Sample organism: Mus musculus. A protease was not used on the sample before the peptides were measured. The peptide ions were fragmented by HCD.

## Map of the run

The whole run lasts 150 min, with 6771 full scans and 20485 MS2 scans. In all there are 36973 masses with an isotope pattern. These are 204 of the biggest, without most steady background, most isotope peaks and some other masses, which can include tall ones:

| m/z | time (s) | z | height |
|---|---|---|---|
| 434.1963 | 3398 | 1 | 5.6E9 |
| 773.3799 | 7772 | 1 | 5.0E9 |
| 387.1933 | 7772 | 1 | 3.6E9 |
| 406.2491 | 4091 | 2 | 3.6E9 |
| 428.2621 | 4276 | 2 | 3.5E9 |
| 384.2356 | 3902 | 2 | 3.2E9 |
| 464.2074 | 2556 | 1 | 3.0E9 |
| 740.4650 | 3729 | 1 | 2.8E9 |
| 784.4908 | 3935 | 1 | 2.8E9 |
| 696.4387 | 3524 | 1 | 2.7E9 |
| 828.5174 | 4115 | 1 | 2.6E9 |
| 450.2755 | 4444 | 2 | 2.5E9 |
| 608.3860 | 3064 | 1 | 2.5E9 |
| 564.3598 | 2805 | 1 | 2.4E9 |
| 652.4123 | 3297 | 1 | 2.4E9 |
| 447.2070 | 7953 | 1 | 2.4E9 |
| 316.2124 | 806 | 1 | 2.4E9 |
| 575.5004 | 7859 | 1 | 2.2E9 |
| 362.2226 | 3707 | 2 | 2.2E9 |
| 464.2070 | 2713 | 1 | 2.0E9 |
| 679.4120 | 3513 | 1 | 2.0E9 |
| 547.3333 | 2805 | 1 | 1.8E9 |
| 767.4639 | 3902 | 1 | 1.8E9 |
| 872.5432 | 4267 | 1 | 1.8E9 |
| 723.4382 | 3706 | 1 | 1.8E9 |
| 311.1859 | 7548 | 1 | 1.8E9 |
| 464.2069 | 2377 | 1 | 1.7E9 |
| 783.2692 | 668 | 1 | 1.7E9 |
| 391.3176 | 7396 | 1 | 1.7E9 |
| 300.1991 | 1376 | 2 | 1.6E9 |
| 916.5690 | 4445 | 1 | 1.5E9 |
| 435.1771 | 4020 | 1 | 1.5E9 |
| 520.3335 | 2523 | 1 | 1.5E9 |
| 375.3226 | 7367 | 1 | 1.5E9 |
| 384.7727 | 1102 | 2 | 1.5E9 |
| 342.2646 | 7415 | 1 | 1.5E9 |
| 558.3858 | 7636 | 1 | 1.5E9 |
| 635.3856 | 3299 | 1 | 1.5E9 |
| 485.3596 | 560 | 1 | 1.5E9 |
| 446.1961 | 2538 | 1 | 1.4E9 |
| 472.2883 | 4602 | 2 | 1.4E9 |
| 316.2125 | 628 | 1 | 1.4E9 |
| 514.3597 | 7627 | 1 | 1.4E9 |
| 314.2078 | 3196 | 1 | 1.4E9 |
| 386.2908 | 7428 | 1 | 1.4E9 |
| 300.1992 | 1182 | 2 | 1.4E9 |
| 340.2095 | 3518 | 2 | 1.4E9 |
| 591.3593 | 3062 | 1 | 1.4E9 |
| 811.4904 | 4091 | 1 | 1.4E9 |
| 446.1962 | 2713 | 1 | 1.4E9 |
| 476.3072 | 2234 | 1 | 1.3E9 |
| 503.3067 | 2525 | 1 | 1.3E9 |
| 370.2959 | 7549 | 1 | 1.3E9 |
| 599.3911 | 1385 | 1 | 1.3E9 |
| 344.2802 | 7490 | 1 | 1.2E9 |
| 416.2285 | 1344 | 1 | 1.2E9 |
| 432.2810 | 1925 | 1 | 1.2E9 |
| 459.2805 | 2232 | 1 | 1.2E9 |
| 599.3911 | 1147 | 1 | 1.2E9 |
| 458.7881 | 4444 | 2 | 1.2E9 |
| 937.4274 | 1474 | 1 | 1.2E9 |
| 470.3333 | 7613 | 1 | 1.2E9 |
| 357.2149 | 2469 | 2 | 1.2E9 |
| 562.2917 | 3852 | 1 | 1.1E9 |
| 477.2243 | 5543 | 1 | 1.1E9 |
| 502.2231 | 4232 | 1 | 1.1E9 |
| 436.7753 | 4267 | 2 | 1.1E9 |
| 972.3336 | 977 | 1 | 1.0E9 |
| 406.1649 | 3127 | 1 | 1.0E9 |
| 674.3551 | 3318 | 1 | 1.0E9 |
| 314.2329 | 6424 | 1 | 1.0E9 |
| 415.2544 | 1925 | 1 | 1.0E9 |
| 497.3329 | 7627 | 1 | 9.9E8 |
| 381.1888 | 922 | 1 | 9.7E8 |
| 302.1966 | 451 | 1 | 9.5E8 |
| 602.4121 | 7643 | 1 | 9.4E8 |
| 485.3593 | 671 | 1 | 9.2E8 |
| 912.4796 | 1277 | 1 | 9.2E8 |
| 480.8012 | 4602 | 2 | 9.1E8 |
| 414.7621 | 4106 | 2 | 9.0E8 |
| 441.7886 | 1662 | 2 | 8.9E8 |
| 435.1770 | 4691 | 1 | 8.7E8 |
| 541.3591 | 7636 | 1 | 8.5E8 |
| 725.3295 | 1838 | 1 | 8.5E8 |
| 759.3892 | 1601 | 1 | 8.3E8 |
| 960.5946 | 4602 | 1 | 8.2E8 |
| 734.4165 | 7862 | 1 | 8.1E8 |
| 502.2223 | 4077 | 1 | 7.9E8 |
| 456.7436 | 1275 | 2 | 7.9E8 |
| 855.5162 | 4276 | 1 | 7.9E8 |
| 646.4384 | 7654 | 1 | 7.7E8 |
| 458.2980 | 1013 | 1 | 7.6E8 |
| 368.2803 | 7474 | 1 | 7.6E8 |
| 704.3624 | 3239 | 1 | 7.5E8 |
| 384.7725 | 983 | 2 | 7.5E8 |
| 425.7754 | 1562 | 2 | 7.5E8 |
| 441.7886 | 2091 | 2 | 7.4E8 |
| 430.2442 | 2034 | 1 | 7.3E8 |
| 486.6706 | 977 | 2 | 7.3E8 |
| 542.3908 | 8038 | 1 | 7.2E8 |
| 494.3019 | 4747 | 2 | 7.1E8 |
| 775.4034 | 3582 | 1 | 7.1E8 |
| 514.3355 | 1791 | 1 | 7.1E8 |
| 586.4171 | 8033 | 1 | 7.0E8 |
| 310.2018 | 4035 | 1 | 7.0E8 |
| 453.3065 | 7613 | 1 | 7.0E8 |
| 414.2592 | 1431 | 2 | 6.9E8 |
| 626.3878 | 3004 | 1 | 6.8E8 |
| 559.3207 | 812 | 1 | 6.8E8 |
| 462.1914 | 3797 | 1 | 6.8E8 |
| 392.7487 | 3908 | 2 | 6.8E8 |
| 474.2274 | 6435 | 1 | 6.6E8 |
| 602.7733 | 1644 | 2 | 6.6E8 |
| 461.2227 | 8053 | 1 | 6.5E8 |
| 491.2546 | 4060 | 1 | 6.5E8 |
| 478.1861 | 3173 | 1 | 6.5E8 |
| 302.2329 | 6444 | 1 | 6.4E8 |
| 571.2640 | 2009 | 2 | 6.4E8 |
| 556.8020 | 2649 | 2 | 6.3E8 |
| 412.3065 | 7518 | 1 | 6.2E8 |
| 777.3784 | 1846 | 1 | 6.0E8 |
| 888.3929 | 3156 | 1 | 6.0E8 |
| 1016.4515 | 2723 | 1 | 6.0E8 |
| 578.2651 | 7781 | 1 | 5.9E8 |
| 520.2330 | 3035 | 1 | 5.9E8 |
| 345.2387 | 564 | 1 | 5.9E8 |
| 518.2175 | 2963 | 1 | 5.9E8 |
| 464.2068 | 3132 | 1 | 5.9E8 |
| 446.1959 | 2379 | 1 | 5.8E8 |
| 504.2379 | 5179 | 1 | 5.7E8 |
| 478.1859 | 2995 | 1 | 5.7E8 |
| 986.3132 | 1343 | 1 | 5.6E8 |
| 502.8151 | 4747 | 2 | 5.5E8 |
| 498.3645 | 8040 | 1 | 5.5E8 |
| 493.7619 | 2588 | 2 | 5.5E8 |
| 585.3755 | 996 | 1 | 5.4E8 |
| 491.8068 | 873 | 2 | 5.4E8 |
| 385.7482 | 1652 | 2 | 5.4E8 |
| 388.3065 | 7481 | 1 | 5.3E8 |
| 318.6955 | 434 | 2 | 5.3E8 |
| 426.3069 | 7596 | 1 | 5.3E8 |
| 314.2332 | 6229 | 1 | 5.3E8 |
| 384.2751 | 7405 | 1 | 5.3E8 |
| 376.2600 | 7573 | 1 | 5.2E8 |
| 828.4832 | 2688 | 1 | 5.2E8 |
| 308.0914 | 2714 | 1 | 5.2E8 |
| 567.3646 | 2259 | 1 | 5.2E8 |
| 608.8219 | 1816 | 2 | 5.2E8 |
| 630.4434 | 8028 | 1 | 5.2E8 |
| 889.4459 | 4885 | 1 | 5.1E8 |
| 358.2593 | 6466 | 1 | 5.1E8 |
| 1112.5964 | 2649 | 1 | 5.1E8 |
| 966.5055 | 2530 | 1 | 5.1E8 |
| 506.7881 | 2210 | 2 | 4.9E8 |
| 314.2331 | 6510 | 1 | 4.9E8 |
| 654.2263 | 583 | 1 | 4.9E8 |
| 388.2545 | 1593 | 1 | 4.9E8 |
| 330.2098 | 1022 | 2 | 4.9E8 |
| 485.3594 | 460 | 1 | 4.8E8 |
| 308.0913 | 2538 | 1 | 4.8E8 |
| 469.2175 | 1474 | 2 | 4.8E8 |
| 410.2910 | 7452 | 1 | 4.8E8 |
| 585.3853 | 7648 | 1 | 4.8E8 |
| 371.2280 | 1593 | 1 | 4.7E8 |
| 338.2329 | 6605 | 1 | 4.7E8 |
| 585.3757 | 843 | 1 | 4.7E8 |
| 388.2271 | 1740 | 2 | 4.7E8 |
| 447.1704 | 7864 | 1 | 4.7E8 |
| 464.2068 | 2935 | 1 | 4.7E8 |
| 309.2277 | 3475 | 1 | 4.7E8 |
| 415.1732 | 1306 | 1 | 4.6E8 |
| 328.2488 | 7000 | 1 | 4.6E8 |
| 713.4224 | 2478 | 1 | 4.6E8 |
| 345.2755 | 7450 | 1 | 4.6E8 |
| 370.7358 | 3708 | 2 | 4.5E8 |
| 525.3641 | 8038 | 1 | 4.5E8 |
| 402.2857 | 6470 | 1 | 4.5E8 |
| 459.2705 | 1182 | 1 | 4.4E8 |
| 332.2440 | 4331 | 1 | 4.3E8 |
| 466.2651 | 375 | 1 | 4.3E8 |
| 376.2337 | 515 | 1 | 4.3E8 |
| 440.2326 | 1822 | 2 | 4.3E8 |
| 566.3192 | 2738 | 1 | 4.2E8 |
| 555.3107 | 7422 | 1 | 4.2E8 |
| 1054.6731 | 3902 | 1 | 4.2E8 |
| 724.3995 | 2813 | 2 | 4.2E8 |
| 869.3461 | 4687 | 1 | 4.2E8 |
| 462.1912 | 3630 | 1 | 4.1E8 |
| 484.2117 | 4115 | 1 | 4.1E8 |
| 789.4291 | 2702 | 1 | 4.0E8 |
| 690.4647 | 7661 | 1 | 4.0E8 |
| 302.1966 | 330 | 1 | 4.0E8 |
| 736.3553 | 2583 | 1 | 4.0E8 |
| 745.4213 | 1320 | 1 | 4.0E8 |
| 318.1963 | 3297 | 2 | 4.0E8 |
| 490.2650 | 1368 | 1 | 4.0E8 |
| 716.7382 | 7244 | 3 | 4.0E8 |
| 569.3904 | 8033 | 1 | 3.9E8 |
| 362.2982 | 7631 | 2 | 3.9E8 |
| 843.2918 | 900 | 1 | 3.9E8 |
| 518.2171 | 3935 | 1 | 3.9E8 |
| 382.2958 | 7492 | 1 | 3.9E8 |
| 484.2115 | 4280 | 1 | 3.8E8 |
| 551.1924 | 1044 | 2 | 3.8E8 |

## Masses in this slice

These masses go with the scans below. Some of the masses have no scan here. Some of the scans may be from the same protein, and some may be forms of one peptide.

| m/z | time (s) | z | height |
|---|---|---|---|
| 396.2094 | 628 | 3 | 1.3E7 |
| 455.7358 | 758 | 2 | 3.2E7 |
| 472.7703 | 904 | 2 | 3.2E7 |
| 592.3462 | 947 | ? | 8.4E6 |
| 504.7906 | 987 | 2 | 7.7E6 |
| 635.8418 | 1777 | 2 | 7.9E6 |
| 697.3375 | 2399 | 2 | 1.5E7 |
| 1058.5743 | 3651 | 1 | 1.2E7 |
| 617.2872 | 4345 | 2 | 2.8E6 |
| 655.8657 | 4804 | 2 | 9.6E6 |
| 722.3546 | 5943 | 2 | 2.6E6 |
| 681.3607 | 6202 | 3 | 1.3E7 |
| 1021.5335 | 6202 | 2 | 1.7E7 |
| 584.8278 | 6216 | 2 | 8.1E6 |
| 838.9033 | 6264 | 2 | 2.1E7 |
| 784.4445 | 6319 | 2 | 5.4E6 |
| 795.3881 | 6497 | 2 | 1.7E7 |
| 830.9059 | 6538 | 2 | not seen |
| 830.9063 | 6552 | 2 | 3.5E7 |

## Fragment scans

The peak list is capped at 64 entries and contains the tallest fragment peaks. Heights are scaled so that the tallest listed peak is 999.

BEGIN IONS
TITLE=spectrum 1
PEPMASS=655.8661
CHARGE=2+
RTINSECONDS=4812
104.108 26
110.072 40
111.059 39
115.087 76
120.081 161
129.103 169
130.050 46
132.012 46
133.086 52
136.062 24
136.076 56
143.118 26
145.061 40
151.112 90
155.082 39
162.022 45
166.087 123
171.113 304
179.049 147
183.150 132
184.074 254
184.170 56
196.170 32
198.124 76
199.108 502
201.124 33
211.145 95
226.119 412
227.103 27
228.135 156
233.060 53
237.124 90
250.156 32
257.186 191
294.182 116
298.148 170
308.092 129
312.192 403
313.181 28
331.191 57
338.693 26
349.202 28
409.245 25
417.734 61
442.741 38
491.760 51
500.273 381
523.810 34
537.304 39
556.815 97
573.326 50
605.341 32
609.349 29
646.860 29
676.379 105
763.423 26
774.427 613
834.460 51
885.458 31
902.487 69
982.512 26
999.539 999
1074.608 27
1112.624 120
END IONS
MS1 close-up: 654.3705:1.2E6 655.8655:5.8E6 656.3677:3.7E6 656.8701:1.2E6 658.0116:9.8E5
Likeliest peptide: TPLPQPNRGLAF (near certain)
From: Microsomal glutathione S-transferase 1 (Mgst1, Q91VS7)
Fragment ions:
imm F	120.081
y1	166.087
a2	171.113
PL-28 internal	183.150
PQ-28 internal	198.124
b2	199.108
PL internal	211.145
PQ internal	226.119
y2	237.124
b3-18	294.182
b3	312.192
b4	409.245
y9-17^2	491.760
y9^2	500.273
b5	537.304
y10^2	556.815
b11^2	573.326
y11^2	605.341
PNRGLA internal	609.349
precursor-18^2	646.860
y7	774.427
y8-17	885.458
y8	902.487
y9-17	982.512
y9	999.539
b10	1074.608
y10	1112.624

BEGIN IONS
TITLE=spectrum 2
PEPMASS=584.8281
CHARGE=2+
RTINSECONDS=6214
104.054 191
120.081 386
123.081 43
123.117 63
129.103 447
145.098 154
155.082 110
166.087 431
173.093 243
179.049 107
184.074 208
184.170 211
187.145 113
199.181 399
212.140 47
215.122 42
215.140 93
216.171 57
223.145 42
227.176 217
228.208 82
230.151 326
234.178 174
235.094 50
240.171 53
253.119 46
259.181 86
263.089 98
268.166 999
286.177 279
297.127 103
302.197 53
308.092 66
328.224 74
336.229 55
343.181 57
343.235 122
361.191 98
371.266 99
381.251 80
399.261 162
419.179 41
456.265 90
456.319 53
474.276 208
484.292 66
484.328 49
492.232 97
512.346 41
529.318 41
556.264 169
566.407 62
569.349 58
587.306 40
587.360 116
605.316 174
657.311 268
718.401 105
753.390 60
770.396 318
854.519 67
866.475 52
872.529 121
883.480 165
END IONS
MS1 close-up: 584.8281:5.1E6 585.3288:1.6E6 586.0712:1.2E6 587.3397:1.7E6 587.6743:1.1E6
Likeliest peptide: ATIILTKMMF (near certain)
From: Microsomal glutathione S-transferase 1 (Mgst1, Q91VS7)
Fragment ions:
imm M	104.054
imm F	120.081
a2	145.098
b2-18	155.082
y1	166.087
b2	173.093
TI-28 internal	187.145
II-28 internal	199.181
TK-18 internal	212.140
TI internal	215.140
II internal	227.176
TK internal	230.151
MM-28 internal	235.094
MM internal	263.089
b3-18	268.166
b3	286.177
y2	297.127
TII internal	328.224
TKM-18 internal	343.181
LTK internal	343.235
TKM internal	361.191
a4	371.266
b4-18	381.251
b4	399.261
ILTK internal	456.319
LTKM internal	474.276
TKMM internal	492.232
b5	512.346
y4	556.264
y5	657.311
y6	770.396
b8-18	854.519
b8	872.529
y7	883.480

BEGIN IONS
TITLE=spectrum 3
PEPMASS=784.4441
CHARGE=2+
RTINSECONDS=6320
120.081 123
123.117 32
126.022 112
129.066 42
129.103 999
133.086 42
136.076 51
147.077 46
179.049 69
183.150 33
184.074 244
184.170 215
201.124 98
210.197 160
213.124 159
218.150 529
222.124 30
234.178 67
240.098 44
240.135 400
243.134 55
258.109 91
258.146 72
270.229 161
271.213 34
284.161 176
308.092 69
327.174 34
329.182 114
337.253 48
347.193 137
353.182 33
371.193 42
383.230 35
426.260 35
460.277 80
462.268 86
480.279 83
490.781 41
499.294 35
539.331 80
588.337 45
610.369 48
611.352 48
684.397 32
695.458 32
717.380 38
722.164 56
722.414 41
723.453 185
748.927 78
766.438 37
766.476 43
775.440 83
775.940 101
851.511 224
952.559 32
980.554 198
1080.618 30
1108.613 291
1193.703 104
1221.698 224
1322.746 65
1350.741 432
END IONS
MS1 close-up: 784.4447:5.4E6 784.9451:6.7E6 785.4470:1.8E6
Likeliest peptide: [Acetyl]-AVAVRALQEQLEKA (near certain)
From: Pinin (Pnn, O35691)
Fragment ions:
y2-17	201.124
b2	213.124
y2	218.150
QE-18 internal	240.098
EK-18 internal	240.135
LE internal	243.134
QE internal	258.109
EK internal	258.146
b3	284.161
y3-18	329.182
y3	347.193
LQE-18 internal	353.182
LQE internal	371.193
b4	383.230
b8^2	426.260
y4	460.277
b9^2	490.781
b5	539.331
y5	588.337
b6	610.369
b11^2	611.352
a7	695.458
y6	717.380
b7	723.453
precursor-18^2	775.440
precursor-18^2 13C	775.940
b8	851.511
a9	952.559
b9	980.554
a10	1080.618
b10	1108.613
a11	1193.703
b11	1221.698
a12	1322.746
b12	1350.741

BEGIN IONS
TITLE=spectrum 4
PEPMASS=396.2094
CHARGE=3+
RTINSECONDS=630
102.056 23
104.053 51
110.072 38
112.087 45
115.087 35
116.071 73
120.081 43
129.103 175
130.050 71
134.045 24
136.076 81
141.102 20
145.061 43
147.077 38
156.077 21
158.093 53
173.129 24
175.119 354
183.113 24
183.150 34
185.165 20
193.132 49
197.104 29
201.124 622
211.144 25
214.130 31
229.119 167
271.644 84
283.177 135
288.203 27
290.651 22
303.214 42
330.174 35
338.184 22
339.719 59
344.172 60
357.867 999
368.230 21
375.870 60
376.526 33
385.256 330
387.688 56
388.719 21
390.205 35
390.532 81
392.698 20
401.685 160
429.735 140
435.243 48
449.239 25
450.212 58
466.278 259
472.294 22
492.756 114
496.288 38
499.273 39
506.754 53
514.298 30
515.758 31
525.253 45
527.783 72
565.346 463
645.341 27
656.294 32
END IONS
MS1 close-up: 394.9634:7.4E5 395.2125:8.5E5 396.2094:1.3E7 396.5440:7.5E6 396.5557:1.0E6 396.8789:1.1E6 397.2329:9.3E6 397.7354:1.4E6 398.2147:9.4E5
Likeliest peptide: DGRGRMEPIR (near certain)
From: Glutathione S-transferase A3 (Gsta3, P30115)
Fragment ions:
imm E	102.056
imm M	104.053
imm R-17	112.087
a2	145.061
b3-18^2	156.077
y1-17	158.093
y1	175.119
y3^2	193.132
b5^2	271.644
y2	288.203
y9^3	357.867
y3-17	368.230
y3	385.256
precursor-18^3	390.205
precursor-17^3	390.532
b7^2	401.685
y7^2	429.735
b8^2	450.212
y4-18	496.288
y8-17^2	499.273
b9^2	506.754
y4	514.298
b5-17	525.253
y9-17^2	527.783
y5	645.341
b6-17	656.294

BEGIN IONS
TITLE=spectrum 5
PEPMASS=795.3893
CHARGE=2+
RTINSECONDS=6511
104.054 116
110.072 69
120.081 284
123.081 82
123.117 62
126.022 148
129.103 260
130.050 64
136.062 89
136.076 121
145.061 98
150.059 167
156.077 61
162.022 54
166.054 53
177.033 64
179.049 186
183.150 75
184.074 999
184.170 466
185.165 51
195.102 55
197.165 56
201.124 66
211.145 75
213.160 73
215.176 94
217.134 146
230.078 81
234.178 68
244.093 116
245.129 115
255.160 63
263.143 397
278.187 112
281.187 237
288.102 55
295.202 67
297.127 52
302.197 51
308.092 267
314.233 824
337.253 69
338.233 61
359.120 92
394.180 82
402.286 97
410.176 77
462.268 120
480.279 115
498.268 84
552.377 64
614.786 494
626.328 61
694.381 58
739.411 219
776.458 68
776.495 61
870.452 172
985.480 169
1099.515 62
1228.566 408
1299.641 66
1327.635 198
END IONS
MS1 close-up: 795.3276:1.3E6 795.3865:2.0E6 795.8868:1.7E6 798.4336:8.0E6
Likeliest peptide: [Acetyl]-ADLRQLMDNEVLM (near certain)
From: Microsomal glutathione S-transferase 1 (Mgst1, Q91VS7)
Fragment ions:
imm M	104.054
y1	150.059
y2	263.143
DNE internal	359.120
b4	498.268
b10^2	614.786
b5	626.328
b6	739.411
b7	870.452
b8	985.480
b9	1099.515
b10	1228.566
a11	1299.641
b11	1327.635

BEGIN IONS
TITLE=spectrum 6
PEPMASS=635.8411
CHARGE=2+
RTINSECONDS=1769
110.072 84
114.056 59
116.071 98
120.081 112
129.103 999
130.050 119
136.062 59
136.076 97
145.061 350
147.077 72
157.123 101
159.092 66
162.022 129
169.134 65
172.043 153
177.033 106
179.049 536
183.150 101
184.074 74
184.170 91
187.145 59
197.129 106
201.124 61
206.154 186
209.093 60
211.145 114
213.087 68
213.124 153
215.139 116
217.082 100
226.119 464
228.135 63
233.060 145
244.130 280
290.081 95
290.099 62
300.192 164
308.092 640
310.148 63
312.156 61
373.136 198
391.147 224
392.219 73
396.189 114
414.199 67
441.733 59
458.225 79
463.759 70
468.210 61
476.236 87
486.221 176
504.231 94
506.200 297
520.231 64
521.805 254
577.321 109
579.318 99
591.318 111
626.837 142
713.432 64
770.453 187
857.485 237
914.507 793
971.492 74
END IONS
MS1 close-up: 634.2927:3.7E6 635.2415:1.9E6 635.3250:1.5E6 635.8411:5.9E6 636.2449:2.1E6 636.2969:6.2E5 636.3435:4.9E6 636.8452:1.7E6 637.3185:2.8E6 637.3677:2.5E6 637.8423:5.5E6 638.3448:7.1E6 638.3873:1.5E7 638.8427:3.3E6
Likeliest peptide: [Acetyl]-ADKGSGGSRLPLA (near certain)
From: Hsp70-binding protein 1 (Hspbp1, Q99P31)
Fragment ions:
b1	114.056
y3	300.192
b4-18	396.189
b4	414.199
y11^2	521.805
y12^2	579.318
b12^2	591.318
precursor-18^2	626.837
y7	713.432
y8	770.453
y9	857.485
y10	914.507
b10	971.492

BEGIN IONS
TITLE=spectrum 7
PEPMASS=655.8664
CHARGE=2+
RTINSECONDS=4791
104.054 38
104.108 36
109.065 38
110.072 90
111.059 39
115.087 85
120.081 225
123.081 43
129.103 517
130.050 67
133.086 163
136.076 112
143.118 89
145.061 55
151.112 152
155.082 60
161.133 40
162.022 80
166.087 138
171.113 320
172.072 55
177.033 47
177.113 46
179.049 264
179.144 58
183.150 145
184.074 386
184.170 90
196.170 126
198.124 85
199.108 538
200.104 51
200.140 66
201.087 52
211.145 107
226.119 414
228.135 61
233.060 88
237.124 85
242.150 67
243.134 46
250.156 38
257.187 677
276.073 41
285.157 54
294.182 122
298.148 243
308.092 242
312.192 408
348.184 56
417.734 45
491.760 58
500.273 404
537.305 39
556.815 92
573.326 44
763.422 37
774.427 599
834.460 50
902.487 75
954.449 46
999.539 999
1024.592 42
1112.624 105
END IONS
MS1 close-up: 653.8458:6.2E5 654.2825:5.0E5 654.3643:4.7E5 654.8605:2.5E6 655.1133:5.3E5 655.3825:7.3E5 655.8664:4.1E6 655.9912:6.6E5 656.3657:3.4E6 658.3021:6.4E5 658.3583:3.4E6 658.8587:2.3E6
The same precursor as scan 1 and at about the same time. Shared peaks include that scan's y1, y2, y7, y8, y9, y9^2, y10 and y10^2.
Likeliest peptide: TPLPQPNRGLAF (near certain)
From: Microsomal glutathione S-transferase 1 (Mgst1, Q91VS7)
Fragment ions:
imm F	120.081
y1	166.087
a2	171.113
PL-28 internal	183.150
PQ-28 internal	198.124
b2	199.108
PL internal	211.145
PQ internal	226.119
y2	237.124
GLA internal	242.150
b3-18	294.182
b3	312.192
y9-17^2	491.760
y9^2	500.273
b5	537.305
y10^2	556.815
b11^2	573.326
y7	774.427
y8	902.487
y9	999.539
y10	1112.624

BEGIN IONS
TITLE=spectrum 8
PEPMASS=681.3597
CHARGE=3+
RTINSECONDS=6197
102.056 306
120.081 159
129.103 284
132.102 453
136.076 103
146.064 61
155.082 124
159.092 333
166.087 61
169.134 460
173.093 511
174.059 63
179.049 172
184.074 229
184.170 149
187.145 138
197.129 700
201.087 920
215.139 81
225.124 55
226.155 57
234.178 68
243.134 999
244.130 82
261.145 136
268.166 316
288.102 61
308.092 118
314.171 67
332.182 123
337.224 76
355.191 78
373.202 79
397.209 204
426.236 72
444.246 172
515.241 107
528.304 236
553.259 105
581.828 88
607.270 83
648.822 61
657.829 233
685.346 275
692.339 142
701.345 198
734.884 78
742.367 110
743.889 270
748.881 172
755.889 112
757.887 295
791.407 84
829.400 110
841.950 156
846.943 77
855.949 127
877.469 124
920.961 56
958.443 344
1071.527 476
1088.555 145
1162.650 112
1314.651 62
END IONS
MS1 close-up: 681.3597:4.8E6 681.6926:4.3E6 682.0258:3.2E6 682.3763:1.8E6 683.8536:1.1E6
Likeliest peptide: [Acetyl]-MNARGLGSELKDSIPVAEL (near certain)
From: Proteasome maturation protein (Pomp, Q9CQT5)
Fragment ions:
imm E	102.056
y1	132.102
a1	146.064
PV-28 internal	169.134
AE-28 internal	173.093
b1	174.059
PV internal	197.129
AE internal	201.087
y2-18	243.134
KD internal	244.130
y2	261.145
PVA internal	268.166
b2	288.102
y3-18	314.171
y3	332.182
PVAE internal	397.209
LKDS internal	444.246
b4	515.241
y5	528.304
b12-18^2	648.822
b12^2	657.829
b6	685.346
b13-18^2	692.339
b13^2	701.345
b7	742.367
b14-18^2	748.881
b14^2	757.887
b8	829.400
b16-18^2	846.943
b16^2	855.949
b9	958.443
b10	1071.527
b12	1314.651

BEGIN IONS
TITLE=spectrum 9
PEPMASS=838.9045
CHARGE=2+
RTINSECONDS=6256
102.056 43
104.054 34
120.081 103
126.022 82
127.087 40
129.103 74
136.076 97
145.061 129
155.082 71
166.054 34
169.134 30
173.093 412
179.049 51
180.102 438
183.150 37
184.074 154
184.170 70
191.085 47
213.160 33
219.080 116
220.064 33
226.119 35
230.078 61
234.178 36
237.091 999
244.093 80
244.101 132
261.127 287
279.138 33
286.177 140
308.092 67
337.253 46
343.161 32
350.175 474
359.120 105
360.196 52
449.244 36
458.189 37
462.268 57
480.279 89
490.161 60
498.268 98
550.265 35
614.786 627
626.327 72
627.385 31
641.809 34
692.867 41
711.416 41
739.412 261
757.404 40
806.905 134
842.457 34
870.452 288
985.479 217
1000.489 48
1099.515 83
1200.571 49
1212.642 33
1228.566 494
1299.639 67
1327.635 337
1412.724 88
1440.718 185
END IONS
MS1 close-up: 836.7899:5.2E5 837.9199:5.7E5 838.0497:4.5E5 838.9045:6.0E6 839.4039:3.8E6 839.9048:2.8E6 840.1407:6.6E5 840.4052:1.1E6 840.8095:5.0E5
Relative to scan 5, this peptide measures about 87.03 Da heavier. The peaks in common include scan 5's b5, b6, b7, b8, b9, b10, b10^2 and b11. Shifted by that mass: that scan's y1 to 237.091 (y2 here), y2 to 350.175 (y3 here).
Likeliest peptide: [Acetyl]-ADLRQLMDNEVLM[Oxidation]A (near certain)
From: Microsomal glutathione S-transferase 1 (Mgst1, Q91VS7)
Fragment ions:
imm E	102.056
imm M	104.054
y2-64	173.093
VL internal	213.160
y2-18	219.080
DN internal	230.078
y2	237.091
NE internal	244.093
LM[Oxidation] internal	261.127
y3-64	286.177
NEV internal	343.161
y3	350.175
DNE internal	359.120
VLM[Oxidation] internal	360.196
y4	449.244
DNEV internal	458.189
MDNE internal	490.161
b4	498.268
b9^2	550.265
b10^2	614.786
b5	626.327
a6	711.416
b6	739.412
precursor-64^2	806.905
a7	842.457
b7	870.452
b8	985.479
b9	1099.515
a10	1200.571
b10	1228.566
a11	1299.639
b11	1327.635
a12	1412.724
b12	1440.718

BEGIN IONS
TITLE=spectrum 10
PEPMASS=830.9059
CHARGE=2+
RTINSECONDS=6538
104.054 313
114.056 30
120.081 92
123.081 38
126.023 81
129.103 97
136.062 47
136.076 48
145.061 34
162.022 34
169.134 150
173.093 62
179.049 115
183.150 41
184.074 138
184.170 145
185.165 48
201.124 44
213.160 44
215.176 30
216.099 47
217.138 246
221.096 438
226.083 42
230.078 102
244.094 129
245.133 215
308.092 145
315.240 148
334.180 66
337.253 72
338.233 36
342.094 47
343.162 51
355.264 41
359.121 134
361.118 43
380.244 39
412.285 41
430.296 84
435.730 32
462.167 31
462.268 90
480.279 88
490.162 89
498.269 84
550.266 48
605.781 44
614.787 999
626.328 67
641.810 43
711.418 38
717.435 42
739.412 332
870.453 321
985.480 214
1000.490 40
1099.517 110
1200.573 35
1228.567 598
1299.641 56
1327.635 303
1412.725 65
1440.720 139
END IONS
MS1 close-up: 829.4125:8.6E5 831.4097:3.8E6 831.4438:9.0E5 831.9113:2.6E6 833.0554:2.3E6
Against scan 9, this peptide measures about 16.00 Da lighter. Recurring here: that scan's b7, b8, b9, b9^2, b10, b10^2, b11 and b12. Moved by the same mass: scan 9's y2 to 221.096, y3 to 334.180.
Likeliest peptide: [Acetyl]-ADLRQLMDNEVLMA (near certain)
From: Microsomal glutathione S-transferase 1 (Mgst1, Q91VS7)
Fragment ions:
imm M	104.054
b1	114.056
VL-28 internal	185.165
VL internal	213.160
NE-28 internal	216.099
LM-28 internal	217.138
y2	221.096
NE-18 internal	226.083
DN internal	230.078
NE internal	244.094
LM internal	245.133
y3	334.180
NEV internal	343.162
DNE internal	359.121
MDN internal	361.118
b7^2	435.730
MDNE internal	490.162
b4	498.269
b9^2	550.266
b10-18^2	605.781
b10^2	614.787
b5	626.328
a6	711.418
b6	739.412
b7	870.453
b8	985.480
b9	1099.517
a10	1200.573
b10	1228.567
a11	1299.641
b11	1327.635
a12	1412.725
b12	1440.720

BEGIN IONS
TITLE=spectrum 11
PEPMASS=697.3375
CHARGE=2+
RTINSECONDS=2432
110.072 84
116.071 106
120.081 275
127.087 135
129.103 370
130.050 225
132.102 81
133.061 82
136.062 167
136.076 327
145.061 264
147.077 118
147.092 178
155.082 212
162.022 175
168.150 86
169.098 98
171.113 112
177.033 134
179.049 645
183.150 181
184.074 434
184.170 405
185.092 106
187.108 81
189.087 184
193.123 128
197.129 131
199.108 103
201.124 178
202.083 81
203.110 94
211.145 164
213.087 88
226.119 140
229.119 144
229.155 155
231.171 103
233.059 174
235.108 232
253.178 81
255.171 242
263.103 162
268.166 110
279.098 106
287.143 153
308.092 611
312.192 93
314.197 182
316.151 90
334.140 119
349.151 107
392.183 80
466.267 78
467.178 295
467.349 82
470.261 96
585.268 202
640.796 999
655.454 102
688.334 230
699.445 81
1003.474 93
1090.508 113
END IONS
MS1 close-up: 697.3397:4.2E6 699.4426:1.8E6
Likeliest peptide: none found

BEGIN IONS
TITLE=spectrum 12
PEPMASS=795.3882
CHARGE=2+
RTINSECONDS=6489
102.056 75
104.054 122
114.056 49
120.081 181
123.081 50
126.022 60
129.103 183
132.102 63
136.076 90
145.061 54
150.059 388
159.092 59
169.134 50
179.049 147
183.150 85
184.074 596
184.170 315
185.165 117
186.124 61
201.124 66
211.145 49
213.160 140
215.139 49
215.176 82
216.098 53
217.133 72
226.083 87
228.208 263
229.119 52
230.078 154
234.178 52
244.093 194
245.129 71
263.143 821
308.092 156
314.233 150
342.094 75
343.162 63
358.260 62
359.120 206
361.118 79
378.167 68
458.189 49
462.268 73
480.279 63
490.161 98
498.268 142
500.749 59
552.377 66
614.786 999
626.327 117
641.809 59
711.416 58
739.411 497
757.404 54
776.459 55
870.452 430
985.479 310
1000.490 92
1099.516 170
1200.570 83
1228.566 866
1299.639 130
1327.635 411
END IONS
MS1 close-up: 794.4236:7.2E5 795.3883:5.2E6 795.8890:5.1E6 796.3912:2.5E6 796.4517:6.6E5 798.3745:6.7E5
The same precursor as scan 5 and at about the same time. Shared peaks include scan 5's b7, b8, b9, b10, b10^2, b11, y1 and y2.
Likeliest peptide: [Acetyl]-ADLRQLMDNEVLM (near certain)
From: Microsomal glutathione S-transferase 1 (Mgst1, Q91VS7)
Fragment ions:
imm E	102.056
imm M	104.054
b1	114.056
y1	150.059
VL-28 internal	185.165
DL-28 internal	201.124
VL internal	213.160
NE-28 internal	216.098
NE-18 internal	226.083
DL internal	229.119
DN internal	230.078
NE internal	244.093
y2	263.143
NEV internal	343.162
DNE internal	359.120
MDN internal	361.118
DNEV internal	458.189
MDNE internal	490.161
b4	498.268
b10^2	614.786
b5	626.327
a6	711.416
b6	739.411
b7	870.452
b8	985.479
b9	1099.516
a10	1200.570
b10	1228.566
a11	1299.639
b11	1327.635

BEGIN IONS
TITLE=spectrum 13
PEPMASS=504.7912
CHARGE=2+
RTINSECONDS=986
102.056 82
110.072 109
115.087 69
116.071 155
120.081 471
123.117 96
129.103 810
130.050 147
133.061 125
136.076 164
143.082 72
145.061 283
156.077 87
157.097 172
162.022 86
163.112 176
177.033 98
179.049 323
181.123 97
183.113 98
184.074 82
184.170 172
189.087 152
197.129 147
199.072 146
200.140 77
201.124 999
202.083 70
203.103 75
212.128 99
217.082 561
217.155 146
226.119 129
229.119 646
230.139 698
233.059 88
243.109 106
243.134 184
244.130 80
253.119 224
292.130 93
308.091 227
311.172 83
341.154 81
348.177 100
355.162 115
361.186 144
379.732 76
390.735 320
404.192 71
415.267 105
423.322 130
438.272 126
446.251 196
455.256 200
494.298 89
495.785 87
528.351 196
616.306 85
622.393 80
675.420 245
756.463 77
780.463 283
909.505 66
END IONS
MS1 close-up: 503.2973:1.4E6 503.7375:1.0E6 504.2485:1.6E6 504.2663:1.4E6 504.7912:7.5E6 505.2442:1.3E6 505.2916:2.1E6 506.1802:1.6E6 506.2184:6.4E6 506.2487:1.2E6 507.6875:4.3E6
Likeliest peptide: VESAKKIFS (near certain)
From: Glutathione S-transferase A3 (Gsta3, P30115)
Fragment ions:
imm E	102.056
imm F	120.081
a2	201.124
b2	229.119
y2	253.119
y7^2	390.735
SAKK internal	415.267
y8-18^2	446.251
y8^2	455.256
y4	494.298
precursor-18^2	495.785
y5	622.393
y6-18	675.420
b7	756.463
y7	780.463
y8	909.505

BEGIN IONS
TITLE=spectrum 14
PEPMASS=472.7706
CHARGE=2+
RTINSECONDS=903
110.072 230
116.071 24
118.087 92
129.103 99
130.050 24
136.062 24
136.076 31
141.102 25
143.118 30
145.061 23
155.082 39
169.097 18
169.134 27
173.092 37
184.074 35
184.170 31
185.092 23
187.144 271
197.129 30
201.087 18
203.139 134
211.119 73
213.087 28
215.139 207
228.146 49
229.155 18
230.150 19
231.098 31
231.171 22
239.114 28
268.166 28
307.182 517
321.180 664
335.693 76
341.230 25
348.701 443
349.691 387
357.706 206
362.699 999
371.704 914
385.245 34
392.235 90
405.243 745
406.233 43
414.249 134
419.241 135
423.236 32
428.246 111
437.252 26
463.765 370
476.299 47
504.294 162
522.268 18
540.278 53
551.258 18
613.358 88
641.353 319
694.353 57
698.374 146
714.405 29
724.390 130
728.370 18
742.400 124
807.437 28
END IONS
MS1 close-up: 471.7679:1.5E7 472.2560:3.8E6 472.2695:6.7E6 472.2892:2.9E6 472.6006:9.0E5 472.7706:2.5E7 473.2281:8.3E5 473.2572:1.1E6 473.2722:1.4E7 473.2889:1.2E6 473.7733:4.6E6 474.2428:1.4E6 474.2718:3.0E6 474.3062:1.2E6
Likeliest peptide: ARIYHTIA (near certain)
From: Microsomal glutathione S-transferase 1 (Mgst1, Q91VS7)
Fragment ions:
imm H	110.072
imm Y	136.076
TI-28 internal	187.144
TI-18 internal	197.129
y2	203.139
b2-17	211.119
TI internal	215.139
b2	228.146
HT internal	239.114
b5^2	321.180
b3	341.230
b6-18^2	362.699
b6^2	371.704
b7-18^2	419.241
y4-18	423.236
b7^2	428.246
y7^2	437.252
precursor-18^2	463.765
a4	476.299
b4	504.294
a5	613.358
b5	641.353
a6	714.405
b6-18	724.390
b6	742.400

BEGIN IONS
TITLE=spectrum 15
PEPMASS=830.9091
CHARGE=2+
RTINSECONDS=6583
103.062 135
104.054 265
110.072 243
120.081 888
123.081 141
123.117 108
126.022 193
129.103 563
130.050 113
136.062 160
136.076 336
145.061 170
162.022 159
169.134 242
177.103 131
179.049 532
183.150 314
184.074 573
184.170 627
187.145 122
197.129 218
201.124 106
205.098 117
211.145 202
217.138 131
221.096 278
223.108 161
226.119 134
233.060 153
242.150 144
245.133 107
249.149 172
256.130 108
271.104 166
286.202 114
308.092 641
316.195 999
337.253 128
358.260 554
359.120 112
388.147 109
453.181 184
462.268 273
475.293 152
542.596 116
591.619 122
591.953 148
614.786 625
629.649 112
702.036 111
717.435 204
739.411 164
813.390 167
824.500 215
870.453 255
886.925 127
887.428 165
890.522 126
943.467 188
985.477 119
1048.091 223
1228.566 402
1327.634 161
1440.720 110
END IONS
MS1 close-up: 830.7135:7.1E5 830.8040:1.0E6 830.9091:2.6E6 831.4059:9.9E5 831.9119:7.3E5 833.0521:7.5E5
Same precursor as scan 10. The peaks in common include that scan's b6, b7, b8, b10, b10^2, b11, b12 and y2.
Likeliest peptide: [Acetyl]-ADLRQLMDNEVLMA (very likely)
From: Microsomal glutathione S-transferase 1 (Mgst1, Q91VS7)
Fragment ions:
imm M	104.054
y2	221.096
b10^2	614.786
b6	739.411
b7	870.453
b8	985.477
b10	1228.566
b11	1327.634
b12	1440.720

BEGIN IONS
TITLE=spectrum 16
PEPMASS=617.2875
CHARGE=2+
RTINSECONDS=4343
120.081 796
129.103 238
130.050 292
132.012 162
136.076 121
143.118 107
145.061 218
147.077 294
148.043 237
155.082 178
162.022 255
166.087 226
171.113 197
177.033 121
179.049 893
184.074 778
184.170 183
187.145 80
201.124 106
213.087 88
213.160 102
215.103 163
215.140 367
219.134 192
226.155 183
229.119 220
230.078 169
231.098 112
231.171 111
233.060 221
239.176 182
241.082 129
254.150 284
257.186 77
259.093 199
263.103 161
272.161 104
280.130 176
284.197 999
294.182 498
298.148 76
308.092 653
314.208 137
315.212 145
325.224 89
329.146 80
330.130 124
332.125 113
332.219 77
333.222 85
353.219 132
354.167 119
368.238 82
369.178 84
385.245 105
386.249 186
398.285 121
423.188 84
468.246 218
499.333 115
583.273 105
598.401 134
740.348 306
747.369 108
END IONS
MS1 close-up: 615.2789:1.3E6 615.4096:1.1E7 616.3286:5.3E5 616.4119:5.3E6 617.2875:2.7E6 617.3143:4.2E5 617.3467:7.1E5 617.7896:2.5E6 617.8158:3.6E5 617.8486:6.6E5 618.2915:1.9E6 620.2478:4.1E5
Likeliest peptide: EELDPGVVDNF (near certain)
From: Glutathione S-transferase A3 (Gsta3, P30115)
Fragment ions:
imm F	120.081
y1	166.087
a2	231.098
b2-18	241.082
b2	259.093
y2-17	263.103
y2	280.130
b3-18	354.167
b7	740.348
y7	747.369

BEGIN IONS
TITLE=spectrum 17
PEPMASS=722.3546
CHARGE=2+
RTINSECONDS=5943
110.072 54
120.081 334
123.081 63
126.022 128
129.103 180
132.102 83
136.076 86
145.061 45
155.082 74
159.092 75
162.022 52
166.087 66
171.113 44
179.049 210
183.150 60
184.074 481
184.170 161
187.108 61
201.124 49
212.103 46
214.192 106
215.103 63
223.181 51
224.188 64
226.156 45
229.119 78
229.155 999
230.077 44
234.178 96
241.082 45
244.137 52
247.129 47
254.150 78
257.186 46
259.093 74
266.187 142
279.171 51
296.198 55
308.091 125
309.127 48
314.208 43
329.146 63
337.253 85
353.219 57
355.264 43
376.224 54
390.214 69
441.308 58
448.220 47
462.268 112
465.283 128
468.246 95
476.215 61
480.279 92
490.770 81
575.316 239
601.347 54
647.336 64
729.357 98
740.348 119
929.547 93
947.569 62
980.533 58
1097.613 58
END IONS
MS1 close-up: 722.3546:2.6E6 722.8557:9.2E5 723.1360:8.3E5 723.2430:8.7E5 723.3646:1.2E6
Against scan 16, this peptide measures about 210.13 Da heavier. The peaks in common include scan 16's b2 and b7. Moved by the same mass: scan 16's y1 to 376.224 (y3 here).
Likeliest peptide: EELDPGVVDNFPL (very likely)
From: Glutathione S-transferase A3 (Gsta3, P30115)
Fragment ions:
imm F	120.081
y1	132.102
y2	229.155
b2-18	241.082
PGV internal	254.150
b2	259.093
VDN internal	329.146
PGVV internal	353.219
y3	376.224
PGVVD internal	468.246
VDNF internal	476.215
b7	740.348

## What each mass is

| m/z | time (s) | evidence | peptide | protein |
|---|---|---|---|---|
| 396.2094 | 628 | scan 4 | DGRGRMEPIR | Gsta3 |
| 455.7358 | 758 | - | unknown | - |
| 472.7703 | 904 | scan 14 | ARIYHTIA | Mgst1 |
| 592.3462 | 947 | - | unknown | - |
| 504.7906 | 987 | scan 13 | VESAKKIFS | Gsta3 |
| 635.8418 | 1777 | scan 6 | [Acetyl]-ADKGSGGSRLPLA | Hspbp1 |
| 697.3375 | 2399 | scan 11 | unknown | - |
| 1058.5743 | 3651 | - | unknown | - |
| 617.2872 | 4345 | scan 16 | EELDPGVVDNF | Gsta3 |
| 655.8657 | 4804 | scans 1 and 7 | TPLPQPNRGLAF | Mgst1 |
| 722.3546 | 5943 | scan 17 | EELDPGVVDNFPL | Gsta3 |
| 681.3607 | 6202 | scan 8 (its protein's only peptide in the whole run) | [Acetyl]-MNARGLGSELKDSIPVAEL | Pomp (rests on one peptide) |
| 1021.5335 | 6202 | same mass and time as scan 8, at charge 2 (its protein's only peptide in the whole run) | [Acetyl]-MNARGLGSELKDSIPVAEL | Pomp (rests on one peptide) |
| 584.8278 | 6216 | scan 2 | ATIILTKMMF | Mgst1 |
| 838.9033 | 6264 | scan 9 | [Acetyl]-ADLRQLMDNEVLM[Oxidation]A | Mgst1 |
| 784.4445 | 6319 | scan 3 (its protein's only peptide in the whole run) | [Acetyl]-AVAVRALQEQLEKA | Pnn (rests on one peptide) |
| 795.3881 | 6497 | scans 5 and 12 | [Acetyl]-ADLRQLMDNEVLM | Mgst1 |
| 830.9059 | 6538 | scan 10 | [Acetyl]-ADLRQLMDNEVLMA | Mgst1 |
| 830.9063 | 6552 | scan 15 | [Acetyl]-ADLRQLMDNEVLMA | Mgst1 |

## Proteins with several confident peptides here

- Scans 1, 2, 5, 7, 9, 10, 12, 14 and 15: 5 peptides of Microsomal glutathione S-transferase 1 (Mgst1, Q91VS7). These scans cover residues 2-15, 20-29, 113-120 and 123-134 of its 155 residues.
- Scans 4, 13, 16 and 17: 4 peptides of Glutathione S-transferase A3 (Gsta3, P30115). These scans cover residues 11-20, 168-180 and 213-221 of its 221 residues.